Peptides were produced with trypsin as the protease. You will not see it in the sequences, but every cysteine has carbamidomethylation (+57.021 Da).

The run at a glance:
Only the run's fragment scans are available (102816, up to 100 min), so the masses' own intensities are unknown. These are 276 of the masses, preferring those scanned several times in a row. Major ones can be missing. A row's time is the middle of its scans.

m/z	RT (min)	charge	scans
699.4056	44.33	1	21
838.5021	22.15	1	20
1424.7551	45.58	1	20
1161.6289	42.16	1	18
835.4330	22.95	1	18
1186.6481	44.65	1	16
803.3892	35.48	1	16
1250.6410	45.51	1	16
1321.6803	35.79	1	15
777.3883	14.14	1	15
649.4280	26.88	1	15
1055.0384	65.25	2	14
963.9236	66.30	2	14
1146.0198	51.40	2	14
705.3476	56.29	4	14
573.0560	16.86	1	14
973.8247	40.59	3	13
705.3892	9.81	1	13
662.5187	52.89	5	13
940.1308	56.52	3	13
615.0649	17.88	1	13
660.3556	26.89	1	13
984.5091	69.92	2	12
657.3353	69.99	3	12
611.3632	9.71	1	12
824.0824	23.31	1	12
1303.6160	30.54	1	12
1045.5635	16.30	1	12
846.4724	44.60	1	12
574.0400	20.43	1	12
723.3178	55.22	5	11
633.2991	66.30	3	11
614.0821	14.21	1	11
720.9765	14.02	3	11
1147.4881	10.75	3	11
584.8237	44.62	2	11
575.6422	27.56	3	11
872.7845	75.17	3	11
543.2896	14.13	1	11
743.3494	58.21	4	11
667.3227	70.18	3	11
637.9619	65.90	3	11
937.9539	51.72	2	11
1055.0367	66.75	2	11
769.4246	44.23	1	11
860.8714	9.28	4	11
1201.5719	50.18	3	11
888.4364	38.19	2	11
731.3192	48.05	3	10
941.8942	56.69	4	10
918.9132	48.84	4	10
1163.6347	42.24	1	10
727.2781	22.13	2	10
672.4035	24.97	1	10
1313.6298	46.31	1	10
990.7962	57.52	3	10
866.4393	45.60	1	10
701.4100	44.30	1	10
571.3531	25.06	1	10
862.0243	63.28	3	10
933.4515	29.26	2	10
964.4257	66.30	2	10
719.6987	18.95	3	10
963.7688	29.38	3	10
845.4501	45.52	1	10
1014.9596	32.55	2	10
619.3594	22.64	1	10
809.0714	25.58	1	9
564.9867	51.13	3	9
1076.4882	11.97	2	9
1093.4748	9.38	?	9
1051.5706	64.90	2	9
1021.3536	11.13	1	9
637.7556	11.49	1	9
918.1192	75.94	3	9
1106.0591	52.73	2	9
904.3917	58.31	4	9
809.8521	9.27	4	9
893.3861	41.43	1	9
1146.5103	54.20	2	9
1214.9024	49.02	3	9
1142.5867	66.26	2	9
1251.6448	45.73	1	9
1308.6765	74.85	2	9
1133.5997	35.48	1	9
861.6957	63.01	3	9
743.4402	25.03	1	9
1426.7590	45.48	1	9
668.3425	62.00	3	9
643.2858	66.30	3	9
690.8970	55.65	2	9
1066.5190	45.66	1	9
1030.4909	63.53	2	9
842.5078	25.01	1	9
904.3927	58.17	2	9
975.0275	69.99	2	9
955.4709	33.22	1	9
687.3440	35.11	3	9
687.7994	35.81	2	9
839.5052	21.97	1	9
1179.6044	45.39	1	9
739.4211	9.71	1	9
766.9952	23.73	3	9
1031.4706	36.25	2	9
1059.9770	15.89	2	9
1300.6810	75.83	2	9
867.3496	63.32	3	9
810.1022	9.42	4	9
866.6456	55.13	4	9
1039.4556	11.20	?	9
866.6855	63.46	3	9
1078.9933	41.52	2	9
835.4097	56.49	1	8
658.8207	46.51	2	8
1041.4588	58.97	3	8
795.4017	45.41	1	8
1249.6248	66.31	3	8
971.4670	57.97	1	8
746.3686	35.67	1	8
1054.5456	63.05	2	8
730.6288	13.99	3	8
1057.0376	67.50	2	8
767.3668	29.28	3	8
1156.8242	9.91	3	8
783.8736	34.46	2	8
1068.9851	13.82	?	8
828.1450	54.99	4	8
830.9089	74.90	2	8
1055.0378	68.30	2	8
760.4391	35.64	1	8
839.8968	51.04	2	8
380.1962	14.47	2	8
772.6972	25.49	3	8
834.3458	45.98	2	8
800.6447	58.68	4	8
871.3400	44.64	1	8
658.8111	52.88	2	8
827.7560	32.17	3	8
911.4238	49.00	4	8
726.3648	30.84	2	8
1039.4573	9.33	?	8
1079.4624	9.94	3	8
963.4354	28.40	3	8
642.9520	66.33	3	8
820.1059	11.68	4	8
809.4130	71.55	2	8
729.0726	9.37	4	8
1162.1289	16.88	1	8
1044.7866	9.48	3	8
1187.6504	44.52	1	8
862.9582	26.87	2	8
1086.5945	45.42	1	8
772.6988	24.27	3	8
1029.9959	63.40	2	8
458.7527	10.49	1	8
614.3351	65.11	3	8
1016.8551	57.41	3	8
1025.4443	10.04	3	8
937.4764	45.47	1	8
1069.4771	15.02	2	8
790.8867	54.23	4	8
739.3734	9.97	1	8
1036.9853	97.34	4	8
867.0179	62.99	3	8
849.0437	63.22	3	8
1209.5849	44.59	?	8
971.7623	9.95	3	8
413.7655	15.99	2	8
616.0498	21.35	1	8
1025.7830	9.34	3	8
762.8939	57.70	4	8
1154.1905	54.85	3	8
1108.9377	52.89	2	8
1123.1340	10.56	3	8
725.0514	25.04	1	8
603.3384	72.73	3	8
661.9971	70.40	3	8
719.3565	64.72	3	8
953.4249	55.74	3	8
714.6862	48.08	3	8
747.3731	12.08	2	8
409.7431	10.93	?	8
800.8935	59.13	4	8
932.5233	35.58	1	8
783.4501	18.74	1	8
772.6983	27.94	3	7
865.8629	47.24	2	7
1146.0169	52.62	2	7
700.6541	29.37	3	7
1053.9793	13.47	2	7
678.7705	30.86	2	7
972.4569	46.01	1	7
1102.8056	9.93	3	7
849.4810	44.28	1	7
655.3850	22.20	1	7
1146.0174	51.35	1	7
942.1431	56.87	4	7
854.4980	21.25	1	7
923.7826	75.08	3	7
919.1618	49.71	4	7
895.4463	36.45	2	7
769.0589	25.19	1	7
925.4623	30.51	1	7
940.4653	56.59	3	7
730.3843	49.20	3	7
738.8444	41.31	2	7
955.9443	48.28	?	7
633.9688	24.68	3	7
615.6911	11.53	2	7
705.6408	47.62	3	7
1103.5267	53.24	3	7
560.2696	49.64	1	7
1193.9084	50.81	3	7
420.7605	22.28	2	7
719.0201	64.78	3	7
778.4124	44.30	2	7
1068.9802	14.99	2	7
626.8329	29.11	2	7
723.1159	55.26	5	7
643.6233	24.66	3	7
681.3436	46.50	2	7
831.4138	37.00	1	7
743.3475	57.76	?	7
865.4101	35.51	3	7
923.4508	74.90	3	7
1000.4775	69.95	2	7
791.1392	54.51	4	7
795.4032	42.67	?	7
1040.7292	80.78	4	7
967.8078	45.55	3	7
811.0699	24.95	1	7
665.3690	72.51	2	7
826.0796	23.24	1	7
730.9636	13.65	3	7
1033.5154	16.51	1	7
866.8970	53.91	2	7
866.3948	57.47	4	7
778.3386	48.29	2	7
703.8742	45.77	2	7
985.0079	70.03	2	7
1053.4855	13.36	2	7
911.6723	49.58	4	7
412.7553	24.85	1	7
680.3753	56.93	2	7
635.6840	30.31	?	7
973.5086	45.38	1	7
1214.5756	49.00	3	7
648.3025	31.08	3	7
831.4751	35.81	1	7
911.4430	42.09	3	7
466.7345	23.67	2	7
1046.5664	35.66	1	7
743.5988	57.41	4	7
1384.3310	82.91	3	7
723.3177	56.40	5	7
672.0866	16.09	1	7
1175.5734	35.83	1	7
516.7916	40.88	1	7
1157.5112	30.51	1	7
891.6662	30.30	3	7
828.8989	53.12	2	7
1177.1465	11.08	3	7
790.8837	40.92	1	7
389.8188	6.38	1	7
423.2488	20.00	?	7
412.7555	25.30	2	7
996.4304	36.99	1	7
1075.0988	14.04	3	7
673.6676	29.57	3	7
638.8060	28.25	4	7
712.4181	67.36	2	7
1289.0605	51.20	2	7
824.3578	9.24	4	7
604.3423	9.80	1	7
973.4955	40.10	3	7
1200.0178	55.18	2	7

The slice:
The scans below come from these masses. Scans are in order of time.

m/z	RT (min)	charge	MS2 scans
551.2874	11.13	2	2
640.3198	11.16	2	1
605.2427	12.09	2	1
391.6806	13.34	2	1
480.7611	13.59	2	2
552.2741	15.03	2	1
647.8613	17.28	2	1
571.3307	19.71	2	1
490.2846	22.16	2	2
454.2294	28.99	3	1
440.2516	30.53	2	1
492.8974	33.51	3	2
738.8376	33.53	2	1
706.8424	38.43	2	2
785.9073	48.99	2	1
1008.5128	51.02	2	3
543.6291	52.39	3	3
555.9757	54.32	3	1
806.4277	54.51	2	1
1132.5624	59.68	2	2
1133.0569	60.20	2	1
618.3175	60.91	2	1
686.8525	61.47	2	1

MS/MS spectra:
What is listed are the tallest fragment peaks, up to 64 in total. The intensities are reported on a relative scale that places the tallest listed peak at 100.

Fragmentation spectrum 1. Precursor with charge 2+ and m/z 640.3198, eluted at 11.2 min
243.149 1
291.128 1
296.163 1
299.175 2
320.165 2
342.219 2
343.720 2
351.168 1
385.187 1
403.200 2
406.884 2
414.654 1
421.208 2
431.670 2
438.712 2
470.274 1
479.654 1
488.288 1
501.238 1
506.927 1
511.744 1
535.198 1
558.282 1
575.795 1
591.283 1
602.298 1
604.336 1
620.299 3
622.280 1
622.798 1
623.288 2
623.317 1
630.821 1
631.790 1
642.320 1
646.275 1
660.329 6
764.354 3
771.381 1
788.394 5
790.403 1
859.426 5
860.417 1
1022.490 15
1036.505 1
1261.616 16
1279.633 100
Possible identities:
#1 EKYAQGDEALR: 99%
Peak annotations: y3-NH3 at 342.219, b3-H2O at 403.200, b3 at 421.208, y4-H2O at 470.274, y4 at 488.288, y9^2 at 511.744, y10^2 at 575.795, b5-H2O at 602.298, b5 at 620.299, y6-H2O at 642.320, y6 at 660.329, y7 at 788.394, y8 at 859.426, y9 at 1022.490, precursor at 1279.633

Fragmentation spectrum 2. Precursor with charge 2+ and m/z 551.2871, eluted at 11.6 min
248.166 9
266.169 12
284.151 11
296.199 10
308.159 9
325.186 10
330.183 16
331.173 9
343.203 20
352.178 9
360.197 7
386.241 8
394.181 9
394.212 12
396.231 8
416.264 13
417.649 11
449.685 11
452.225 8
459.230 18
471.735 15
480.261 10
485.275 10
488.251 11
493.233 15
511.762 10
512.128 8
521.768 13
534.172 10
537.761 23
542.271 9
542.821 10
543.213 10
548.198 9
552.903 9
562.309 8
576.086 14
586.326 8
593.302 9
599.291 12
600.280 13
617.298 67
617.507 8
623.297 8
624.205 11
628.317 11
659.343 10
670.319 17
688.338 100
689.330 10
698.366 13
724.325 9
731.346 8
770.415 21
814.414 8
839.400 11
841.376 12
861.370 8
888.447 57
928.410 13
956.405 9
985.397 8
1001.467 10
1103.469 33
Possible identities:
#1 AAASLAEQANR: 98%
Peak annotations: y3 at 360.197, b5-H2O at 396.231, y9-NH3^2 at 471.735, b6 at 485.275, y4 at 488.251, precursor-H2O^2 at 542.271, y5-H2O at 599.291, y5-NH3 at 600.280, y5 at 617.298, y6-H2O at 670.319, y6 at 688.338, y8 at 888.447

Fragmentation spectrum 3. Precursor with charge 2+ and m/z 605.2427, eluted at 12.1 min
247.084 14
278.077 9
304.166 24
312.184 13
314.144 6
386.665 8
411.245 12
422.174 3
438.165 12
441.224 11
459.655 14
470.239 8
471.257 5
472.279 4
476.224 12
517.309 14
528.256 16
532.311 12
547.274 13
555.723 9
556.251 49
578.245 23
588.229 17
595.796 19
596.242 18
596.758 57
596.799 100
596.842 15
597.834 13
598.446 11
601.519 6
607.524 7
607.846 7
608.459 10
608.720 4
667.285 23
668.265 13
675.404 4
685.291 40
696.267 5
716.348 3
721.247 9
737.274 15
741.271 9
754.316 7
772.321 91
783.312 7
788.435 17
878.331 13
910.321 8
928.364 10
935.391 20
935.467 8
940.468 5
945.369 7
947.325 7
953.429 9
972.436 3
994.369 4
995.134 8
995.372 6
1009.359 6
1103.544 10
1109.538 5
Possible identities:
#1 (-17.03)-QYYSEDHER: 99%
Peak annotations: y2 at 304.166, y6^2 at 386.665, b3 at 438.165, y3 at 441.224, y4 at 556.251, precursor-H2O^2 at 596.242, y5-H2O at 667.285, y5-NH3 at 668.265, y5 at 685.291, y6-H2O at 754.316, y6 at 772.321, y7 at 935.391

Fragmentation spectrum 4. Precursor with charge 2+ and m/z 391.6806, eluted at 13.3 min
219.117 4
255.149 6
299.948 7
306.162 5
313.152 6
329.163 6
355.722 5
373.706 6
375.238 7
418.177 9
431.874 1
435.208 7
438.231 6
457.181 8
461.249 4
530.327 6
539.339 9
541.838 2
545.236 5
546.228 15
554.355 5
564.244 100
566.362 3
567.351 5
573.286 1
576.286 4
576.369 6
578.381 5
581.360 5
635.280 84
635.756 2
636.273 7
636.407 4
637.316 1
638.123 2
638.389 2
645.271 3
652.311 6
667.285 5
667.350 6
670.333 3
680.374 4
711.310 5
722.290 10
Possible identities:
#1 FAEAGCK: 85%
Peak annotations: b2 at 219.117, y4-NH3 at 418.177, y4 at 435.208, y5-H2O at 546.228, y5 at 564.244, y6 at 635.280

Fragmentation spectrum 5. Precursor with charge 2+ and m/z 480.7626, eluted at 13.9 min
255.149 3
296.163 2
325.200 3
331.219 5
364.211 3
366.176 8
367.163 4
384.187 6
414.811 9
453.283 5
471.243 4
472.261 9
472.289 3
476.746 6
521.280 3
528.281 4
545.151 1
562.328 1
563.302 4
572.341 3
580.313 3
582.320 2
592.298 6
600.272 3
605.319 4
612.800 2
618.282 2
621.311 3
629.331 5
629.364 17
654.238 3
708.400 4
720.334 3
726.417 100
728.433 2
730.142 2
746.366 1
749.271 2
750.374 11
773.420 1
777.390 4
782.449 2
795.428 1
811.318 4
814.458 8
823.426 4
Possible identities:
#1 FSPGTQPVK: 98%
Peak annotations: internal PGTQ at 384.187, y4-H2O at 453.283, y5 at 572.341, internal PGTQPV at 580.313, b6-H2O at 600.272, b6 at 618.282, y6 at 629.364, y7-H2O at 708.400, y7 at 726.417, y8-H2O at 795.428

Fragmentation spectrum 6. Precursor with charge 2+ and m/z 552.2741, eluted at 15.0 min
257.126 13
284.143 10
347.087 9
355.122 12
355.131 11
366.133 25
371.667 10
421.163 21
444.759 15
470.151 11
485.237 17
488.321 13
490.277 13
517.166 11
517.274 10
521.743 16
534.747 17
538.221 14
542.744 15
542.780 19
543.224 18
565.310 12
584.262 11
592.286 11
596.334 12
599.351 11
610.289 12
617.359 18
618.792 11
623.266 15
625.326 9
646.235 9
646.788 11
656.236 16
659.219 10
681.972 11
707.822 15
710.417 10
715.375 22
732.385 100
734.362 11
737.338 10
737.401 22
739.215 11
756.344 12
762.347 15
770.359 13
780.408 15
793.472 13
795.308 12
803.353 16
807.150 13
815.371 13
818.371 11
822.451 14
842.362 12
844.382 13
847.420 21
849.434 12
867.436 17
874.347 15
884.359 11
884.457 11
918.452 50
Possible identities:
#1 ANADDETLVR: 99%
Peak annotations: b3 at 257.126, b4-NH3 at 355.122, b5-NH3 at 470.151, y4 at 488.321, y5-H2O at 599.351, y5 at 617.359, y6-NH3 at 715.375, y6 at 732.385, y7 at 847.420, y8 at 918.452

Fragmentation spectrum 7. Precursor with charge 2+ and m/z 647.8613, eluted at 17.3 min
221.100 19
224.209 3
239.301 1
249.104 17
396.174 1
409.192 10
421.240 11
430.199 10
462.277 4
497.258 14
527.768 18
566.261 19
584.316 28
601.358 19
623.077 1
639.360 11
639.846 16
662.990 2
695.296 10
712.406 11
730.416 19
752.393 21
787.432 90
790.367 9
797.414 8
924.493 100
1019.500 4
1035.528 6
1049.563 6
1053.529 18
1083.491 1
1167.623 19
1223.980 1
Possible identities:
#1 KLEHGEELLAR: 99%
Peak annotations: y5 at 601.358, y6-H2O at 712.406, y6 at 730.416, y7 at 787.432, y8 at 924.493, y9-H2O at 1035.528, b9 at 1049.563, y9 at 1053.529

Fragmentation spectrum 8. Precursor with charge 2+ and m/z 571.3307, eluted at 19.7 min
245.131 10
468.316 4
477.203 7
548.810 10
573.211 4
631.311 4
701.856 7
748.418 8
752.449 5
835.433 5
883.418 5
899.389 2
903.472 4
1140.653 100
Possible identities: no reliable match

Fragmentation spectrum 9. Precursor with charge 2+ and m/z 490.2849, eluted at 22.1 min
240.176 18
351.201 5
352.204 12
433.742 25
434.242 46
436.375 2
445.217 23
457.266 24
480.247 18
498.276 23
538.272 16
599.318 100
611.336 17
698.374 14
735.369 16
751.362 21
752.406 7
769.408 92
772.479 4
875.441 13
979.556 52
Possible identities:
#1 LPAVTEPPR: 99%
Peak annotations: y3-NH3 at 352.204, y8^2 at 433.742, y4-H2O at 480.247, y4 at 498.276, y5 at 599.318, b6 at 611.336, y6 at 698.374, y7-NH3 at 752.406, y7 at 769.408, precursor at 979.556

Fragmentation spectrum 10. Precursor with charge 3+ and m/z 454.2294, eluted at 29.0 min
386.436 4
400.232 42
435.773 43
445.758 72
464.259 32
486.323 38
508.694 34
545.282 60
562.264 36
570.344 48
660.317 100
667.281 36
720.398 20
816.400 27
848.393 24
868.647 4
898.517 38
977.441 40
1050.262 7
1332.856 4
Possible identities:
#1 RATAIGMDCIPR: 90%
Peak annotations: b4 at 400.232, y4 at 545.282, b6 at 570.344, y5 at 660.317, b8 at 816.400

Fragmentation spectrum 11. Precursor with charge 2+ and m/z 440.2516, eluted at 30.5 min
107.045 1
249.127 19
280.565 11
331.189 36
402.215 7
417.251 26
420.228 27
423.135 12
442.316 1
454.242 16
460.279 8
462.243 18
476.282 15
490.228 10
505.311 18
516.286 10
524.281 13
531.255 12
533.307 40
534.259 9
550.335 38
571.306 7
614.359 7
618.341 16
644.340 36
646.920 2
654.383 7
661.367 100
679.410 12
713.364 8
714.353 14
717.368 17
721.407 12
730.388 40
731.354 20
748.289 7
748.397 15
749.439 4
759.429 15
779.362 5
Possible identities:
#1 KYAGLQSL: 85%
Peak annotations: b6^2 at 331.189, b4-H2O at 402.215, b4 at 420.228, y4 at 460.279, a5 at 505.311, b5-NH3 at 516.286, b5 at 533.307, y6-NH3 at 571.306, b6-NH3 at 644.340, b6 at 661.367, b7-H2O at 730.388, b7 at 748.397

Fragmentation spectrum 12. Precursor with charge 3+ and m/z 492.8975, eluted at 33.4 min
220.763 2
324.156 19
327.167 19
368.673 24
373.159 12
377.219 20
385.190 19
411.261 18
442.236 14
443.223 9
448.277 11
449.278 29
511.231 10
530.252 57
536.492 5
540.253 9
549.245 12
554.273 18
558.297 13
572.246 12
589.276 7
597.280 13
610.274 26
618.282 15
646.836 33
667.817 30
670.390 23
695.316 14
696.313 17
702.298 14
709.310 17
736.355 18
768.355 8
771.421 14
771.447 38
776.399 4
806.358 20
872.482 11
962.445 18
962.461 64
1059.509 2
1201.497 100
Possible identities:
#1 SGLCPPEFHYNR: 99%
Peak annotations: internal PPE at 324.156, y5^2 at 368.673, internal PEFH at 511.231, y8^2 at 530.252, y4 at 589.276, y9^2 at 610.274, y11^2 at 695.316, y5 at 736.355, y7 at 962.445, y8 at 1059.509, y9-H2O at 1201.497

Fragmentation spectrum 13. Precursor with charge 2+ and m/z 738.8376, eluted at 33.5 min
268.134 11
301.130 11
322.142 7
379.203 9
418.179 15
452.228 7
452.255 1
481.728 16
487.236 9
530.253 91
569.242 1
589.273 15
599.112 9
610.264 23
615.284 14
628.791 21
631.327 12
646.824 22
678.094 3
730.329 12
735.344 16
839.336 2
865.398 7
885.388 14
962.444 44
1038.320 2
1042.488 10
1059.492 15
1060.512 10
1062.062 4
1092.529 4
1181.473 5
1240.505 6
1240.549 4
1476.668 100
Same neutral mass as scan 12, in a different charge state and at about the same time. Recurring here: that scan's y4, y7, y8, y8^2 and y9^2.
Possible identities:
#1 SGLCPPEFHYNR: 99%
Peak annotations: internal HY at 301.130, b4 at 418.179, y3 at 452.228, y7^2 at 481.728, y8^2 at 530.253, y4 at 589.273, y9^2 at 610.264, precursor-NH3^2 at 730.329, y6 at 865.398, y7 at 962.444, y8-NH3 at 1042.488, y8 at 1059.492, precursor at 1476.668

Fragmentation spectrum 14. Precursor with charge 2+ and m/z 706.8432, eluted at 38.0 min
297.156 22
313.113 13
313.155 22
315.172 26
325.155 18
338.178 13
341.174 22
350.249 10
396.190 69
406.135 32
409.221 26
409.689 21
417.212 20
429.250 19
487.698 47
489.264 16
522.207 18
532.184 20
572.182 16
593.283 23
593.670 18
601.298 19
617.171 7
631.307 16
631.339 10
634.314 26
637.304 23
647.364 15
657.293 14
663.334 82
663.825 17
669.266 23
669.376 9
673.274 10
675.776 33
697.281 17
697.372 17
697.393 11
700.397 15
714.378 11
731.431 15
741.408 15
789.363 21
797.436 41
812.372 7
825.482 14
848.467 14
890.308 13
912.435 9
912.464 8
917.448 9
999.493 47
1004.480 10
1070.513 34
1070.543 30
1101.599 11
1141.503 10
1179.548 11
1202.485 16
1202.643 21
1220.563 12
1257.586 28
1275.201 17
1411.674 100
Possible identities:
#1 SPSAASDGAFLAYR: 99%
Peak annotations: b4-H2O at 325.155, y2 at 338.178, b5-H2O at 396.190, y3 at 409.221, y13^2 at 663.334, y5 at 669.376, b8 at 673.274, y7 at 797.436, y8 at 912.464, y9 at 999.493, b11 at 1004.480, y10 at 1070.513, b13-H2O at 1220.563

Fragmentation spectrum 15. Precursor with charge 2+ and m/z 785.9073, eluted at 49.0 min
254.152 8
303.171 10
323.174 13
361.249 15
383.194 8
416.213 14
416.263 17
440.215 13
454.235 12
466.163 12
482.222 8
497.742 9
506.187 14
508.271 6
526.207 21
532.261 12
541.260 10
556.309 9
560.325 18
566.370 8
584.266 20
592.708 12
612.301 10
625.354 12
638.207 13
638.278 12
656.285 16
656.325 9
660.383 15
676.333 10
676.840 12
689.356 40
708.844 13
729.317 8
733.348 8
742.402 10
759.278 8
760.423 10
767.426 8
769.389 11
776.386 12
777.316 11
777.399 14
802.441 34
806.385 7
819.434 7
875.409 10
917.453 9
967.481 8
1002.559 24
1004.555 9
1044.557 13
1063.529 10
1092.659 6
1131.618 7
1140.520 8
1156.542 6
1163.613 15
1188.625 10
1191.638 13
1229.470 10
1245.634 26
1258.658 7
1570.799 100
Possible identities:
#1 DPLGGESLIESGVAAR: 99%
Peak annotations: b4 at 383.194, y4 at 416.263, b5 at 440.215, internal PLGGES at 541.260, y6 at 560.325, b7-H2O at 638.278, b7 at 656.285, y7 at 689.356, precursor-NH3^2 at 777.399, y8 at 802.441, y10 at 1002.559, y11 at 1131.618, y12 at 1188.625, y13 at 1245.634

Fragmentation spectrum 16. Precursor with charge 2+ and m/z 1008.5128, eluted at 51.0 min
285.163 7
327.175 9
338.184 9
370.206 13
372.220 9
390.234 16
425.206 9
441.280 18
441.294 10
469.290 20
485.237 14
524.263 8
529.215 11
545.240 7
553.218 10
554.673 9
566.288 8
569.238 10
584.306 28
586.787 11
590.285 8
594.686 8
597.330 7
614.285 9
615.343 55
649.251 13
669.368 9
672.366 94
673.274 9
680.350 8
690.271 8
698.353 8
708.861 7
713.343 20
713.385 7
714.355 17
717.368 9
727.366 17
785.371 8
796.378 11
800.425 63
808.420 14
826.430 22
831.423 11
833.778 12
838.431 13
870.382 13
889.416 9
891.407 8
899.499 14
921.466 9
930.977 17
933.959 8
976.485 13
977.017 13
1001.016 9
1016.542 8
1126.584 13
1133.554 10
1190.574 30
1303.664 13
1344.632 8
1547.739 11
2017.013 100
Possible identities:
#1 GVGAALDELGSM(+15.99)VQGPQGSVK: 99%
Peak annotations: b5-H2O at 338.184, y4-H2O at 372.220, y4 at 390.234, b7-H2O at 566.288, b7 at 584.306, y12-H2O^2 at 586.787, y6-H2O at 597.330, y6 at 615.343, y7 at 672.366, b8 at 713.343, y8 at 800.425, b9-H2O at 808.420, b9 at 826.430, y9 at 899.499, y19-H2O^2 at 921.466, y12-CH4SO at 1126.584, y11 at 1133.554, y12 at 1190.574, y13 at 1303.664, b14 at 1344.632, y15 at 1547.739

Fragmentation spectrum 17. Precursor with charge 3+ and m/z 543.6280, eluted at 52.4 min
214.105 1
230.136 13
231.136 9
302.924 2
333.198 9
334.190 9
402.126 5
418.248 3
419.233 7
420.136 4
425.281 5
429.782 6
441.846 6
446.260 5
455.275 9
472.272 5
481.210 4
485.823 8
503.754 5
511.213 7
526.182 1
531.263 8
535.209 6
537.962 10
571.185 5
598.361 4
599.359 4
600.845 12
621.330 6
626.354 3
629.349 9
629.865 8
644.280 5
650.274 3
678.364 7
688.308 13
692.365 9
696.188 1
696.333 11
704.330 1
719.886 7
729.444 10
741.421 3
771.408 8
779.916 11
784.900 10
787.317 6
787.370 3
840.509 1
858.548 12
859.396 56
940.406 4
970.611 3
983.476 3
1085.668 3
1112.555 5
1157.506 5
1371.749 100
Possible identities:
#1 AWNGDDIKDAAVLIK: 99%
Peak annotations: internal NGDD at 402.126, y9^2 at 485.823, y11^2 at 600.845, y12^2 at 629.349, y7 at 729.444, y8-NH3 at 840.509, y9 at 970.611, y10 at 1085.668, b11 at 1157.506, y13 at 1371.749

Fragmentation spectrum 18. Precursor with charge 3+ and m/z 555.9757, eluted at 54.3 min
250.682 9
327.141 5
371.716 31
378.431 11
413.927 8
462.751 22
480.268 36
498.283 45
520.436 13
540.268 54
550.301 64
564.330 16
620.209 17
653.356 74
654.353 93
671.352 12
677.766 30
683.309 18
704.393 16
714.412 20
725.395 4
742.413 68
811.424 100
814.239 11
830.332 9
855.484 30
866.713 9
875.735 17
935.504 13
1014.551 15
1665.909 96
Possible identities:
#1 LKLDGSGALSALYETK: 90%
Peak annotations: y8^2 at 462.751, y9^2 at 498.283, y4 at 540.268, precursor-NH3^3 at 550.301, y5 at 653.356, b7-NH3 at 654.353, b8-NH3 at 725.395, b8 at 742.413, y7 at 811.424, b9 at 855.484, precursor at 1665.909

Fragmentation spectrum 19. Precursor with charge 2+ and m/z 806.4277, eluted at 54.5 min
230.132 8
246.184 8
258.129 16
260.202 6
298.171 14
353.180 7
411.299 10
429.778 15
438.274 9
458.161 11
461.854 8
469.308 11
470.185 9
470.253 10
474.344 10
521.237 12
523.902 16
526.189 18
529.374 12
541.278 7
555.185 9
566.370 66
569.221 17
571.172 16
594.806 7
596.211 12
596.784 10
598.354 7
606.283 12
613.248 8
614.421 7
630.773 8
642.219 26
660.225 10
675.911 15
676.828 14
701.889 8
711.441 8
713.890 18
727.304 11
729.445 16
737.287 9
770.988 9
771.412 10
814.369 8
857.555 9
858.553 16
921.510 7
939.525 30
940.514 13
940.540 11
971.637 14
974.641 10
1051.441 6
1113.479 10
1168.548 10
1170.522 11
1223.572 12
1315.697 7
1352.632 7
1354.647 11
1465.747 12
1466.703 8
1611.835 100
Possible identities:
#1 AWN(-17.03)GDDIKDAAVLIK: 35%
Peak annotations: a2 at 230.132, y2 at 260.202, y6 at 614.421, b6 at 642.219, b13^2 at 676.828, y7-H2O at 711.441, y7 at 729.445, b7-H2O at 737.287, y8 at 857.555, b10-H2O at 1051.441, b13 at 1352.632, b14 at 1465.747, precursor at 1611.835

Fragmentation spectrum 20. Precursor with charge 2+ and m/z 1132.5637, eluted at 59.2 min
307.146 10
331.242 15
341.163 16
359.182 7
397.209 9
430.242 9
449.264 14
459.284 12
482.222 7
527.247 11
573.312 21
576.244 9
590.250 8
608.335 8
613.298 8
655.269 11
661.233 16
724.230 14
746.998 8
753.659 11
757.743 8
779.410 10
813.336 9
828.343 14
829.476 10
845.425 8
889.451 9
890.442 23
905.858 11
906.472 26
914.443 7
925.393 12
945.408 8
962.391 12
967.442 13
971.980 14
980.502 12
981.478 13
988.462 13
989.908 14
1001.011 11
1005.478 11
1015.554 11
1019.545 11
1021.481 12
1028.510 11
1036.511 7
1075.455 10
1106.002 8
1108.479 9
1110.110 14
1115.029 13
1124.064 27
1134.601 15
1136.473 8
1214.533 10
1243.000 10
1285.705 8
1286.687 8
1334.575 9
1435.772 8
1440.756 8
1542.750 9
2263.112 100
Possible identities:
#1 AFSAVDTDGNGTINAQELGAALK as its M+1 isotope: 40%
#2 AFSAVDTDGNGTIN(+0.98)AQELGAALK: 10%
#3 AFSAVDTDGN(+0.98)GTINAQELGAALK: 5%
Peak annotations for the first candidate: y5 at 459.284, y8 at 829.476, b12 at 1136.473, y13 at 1285.705, precursor at 2263.112

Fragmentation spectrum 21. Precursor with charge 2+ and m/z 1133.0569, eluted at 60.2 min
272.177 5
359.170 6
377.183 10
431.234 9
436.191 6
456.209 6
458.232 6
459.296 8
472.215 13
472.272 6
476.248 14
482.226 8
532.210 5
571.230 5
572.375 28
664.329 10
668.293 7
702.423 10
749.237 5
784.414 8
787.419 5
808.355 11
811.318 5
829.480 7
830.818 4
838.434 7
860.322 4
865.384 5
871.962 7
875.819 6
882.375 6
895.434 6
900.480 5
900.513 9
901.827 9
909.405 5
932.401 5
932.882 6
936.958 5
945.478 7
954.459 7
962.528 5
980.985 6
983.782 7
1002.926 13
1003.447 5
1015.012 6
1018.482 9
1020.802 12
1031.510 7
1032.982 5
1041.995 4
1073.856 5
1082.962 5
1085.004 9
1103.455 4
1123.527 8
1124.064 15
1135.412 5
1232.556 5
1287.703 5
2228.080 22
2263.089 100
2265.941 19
Possible identities:
#1 AFSAVDTDGN(+0.98)GTINAQELGAALK as its M+1 isotope: 60%
#2 AFSAVDTDGNGTIN(+0.98)AQELGAALK as its M+1 isotope: 10%
#3 AFSAVDTDGN(+0.98)GTIN(+0.98)AQELGAALK: 10%
Peak annotations for the first candidate: b4-H2O at 359.170, b4 at 377.183, b5-H2O at 458.232, y5 at 459.296, b5 at 476.248, y6 at 572.375, y8 at 829.480, y9 at 900.513, b13-H2O at 1232.556

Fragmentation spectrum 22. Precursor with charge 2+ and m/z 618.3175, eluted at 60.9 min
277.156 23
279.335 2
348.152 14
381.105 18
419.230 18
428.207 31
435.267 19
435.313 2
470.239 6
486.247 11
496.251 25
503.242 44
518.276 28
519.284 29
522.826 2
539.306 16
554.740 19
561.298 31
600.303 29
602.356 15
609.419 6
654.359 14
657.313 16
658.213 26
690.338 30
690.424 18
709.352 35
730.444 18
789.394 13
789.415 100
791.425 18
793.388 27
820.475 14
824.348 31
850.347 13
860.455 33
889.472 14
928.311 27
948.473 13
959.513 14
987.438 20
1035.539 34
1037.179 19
Possible identities:
#1 EAFVVEEWVK: 80%
Peak annotations: b3 at 348.152, y8^2 at 518.276, y4 at 561.298, b6-H2O at 657.313, y5 at 690.338, y6 at 789.415, y8 at 1035.539

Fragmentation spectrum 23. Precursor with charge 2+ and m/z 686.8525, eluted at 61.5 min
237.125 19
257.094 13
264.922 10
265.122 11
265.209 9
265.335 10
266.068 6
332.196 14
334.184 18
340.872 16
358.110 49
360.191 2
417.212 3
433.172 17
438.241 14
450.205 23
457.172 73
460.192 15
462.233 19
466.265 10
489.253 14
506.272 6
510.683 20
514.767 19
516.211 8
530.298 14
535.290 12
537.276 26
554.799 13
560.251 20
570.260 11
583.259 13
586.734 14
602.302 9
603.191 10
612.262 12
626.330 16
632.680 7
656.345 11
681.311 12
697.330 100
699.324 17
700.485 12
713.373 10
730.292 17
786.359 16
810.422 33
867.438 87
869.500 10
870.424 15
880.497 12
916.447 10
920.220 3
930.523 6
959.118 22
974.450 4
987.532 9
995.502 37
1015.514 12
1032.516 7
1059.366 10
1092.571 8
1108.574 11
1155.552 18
Possible identities:
#1 TYLQGLPYFDR: 99%
Peak annotations: a2 at 237.125, b2 at 265.122, b3-H2O at 360.191, y8-H2O^2 at 489.253, b4 at 506.272, y9^2 at 554.799, y4-NH3 at 583.259, y5 at 697.330, y6 at 810.422, y7 at 867.438, y8 at 995.502, y9 at 1108.574

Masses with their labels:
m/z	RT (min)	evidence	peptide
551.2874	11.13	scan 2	AAASLAEQANR
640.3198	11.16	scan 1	EKYAQGDEALR
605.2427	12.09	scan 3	(-17.03)-QYYSEDHER
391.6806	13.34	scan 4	FAEAGCK
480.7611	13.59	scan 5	FSPGTQPVK
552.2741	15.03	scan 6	ANADDETLVR
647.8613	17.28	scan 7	KLEHGEELLAR
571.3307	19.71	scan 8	unknown
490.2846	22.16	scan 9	LPAVTEPPR
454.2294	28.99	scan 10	RATAIGMDCIPR
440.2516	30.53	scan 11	KYAGLQSL
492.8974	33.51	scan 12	SGLCPPEFHYNR
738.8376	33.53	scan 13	SGLCPPEFHYNR
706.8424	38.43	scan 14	SPSAASDGAFLAYR
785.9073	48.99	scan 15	DPLGGESLIESGVAAR
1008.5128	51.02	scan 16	GVGAALDELGSM(+15.99)VQGPQGSVK
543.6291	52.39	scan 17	AWNGDDIKDAAVLIK
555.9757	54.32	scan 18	LKLDGSGALSALYETK
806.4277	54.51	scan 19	AWN(-17.03)GDDIKDAAVLIK (only a guess)
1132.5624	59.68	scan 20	AFSAVDTDGNGTINAQELGAALK as its M+1 isotope (only a guess)
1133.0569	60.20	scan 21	AFSAVDTDGN(+0.98)GTINAQELGAALK as its M+1 isotope (uncertain)
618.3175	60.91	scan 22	EAFVVEEWVK (uncertain)
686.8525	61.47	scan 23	TYLQGLPYFDR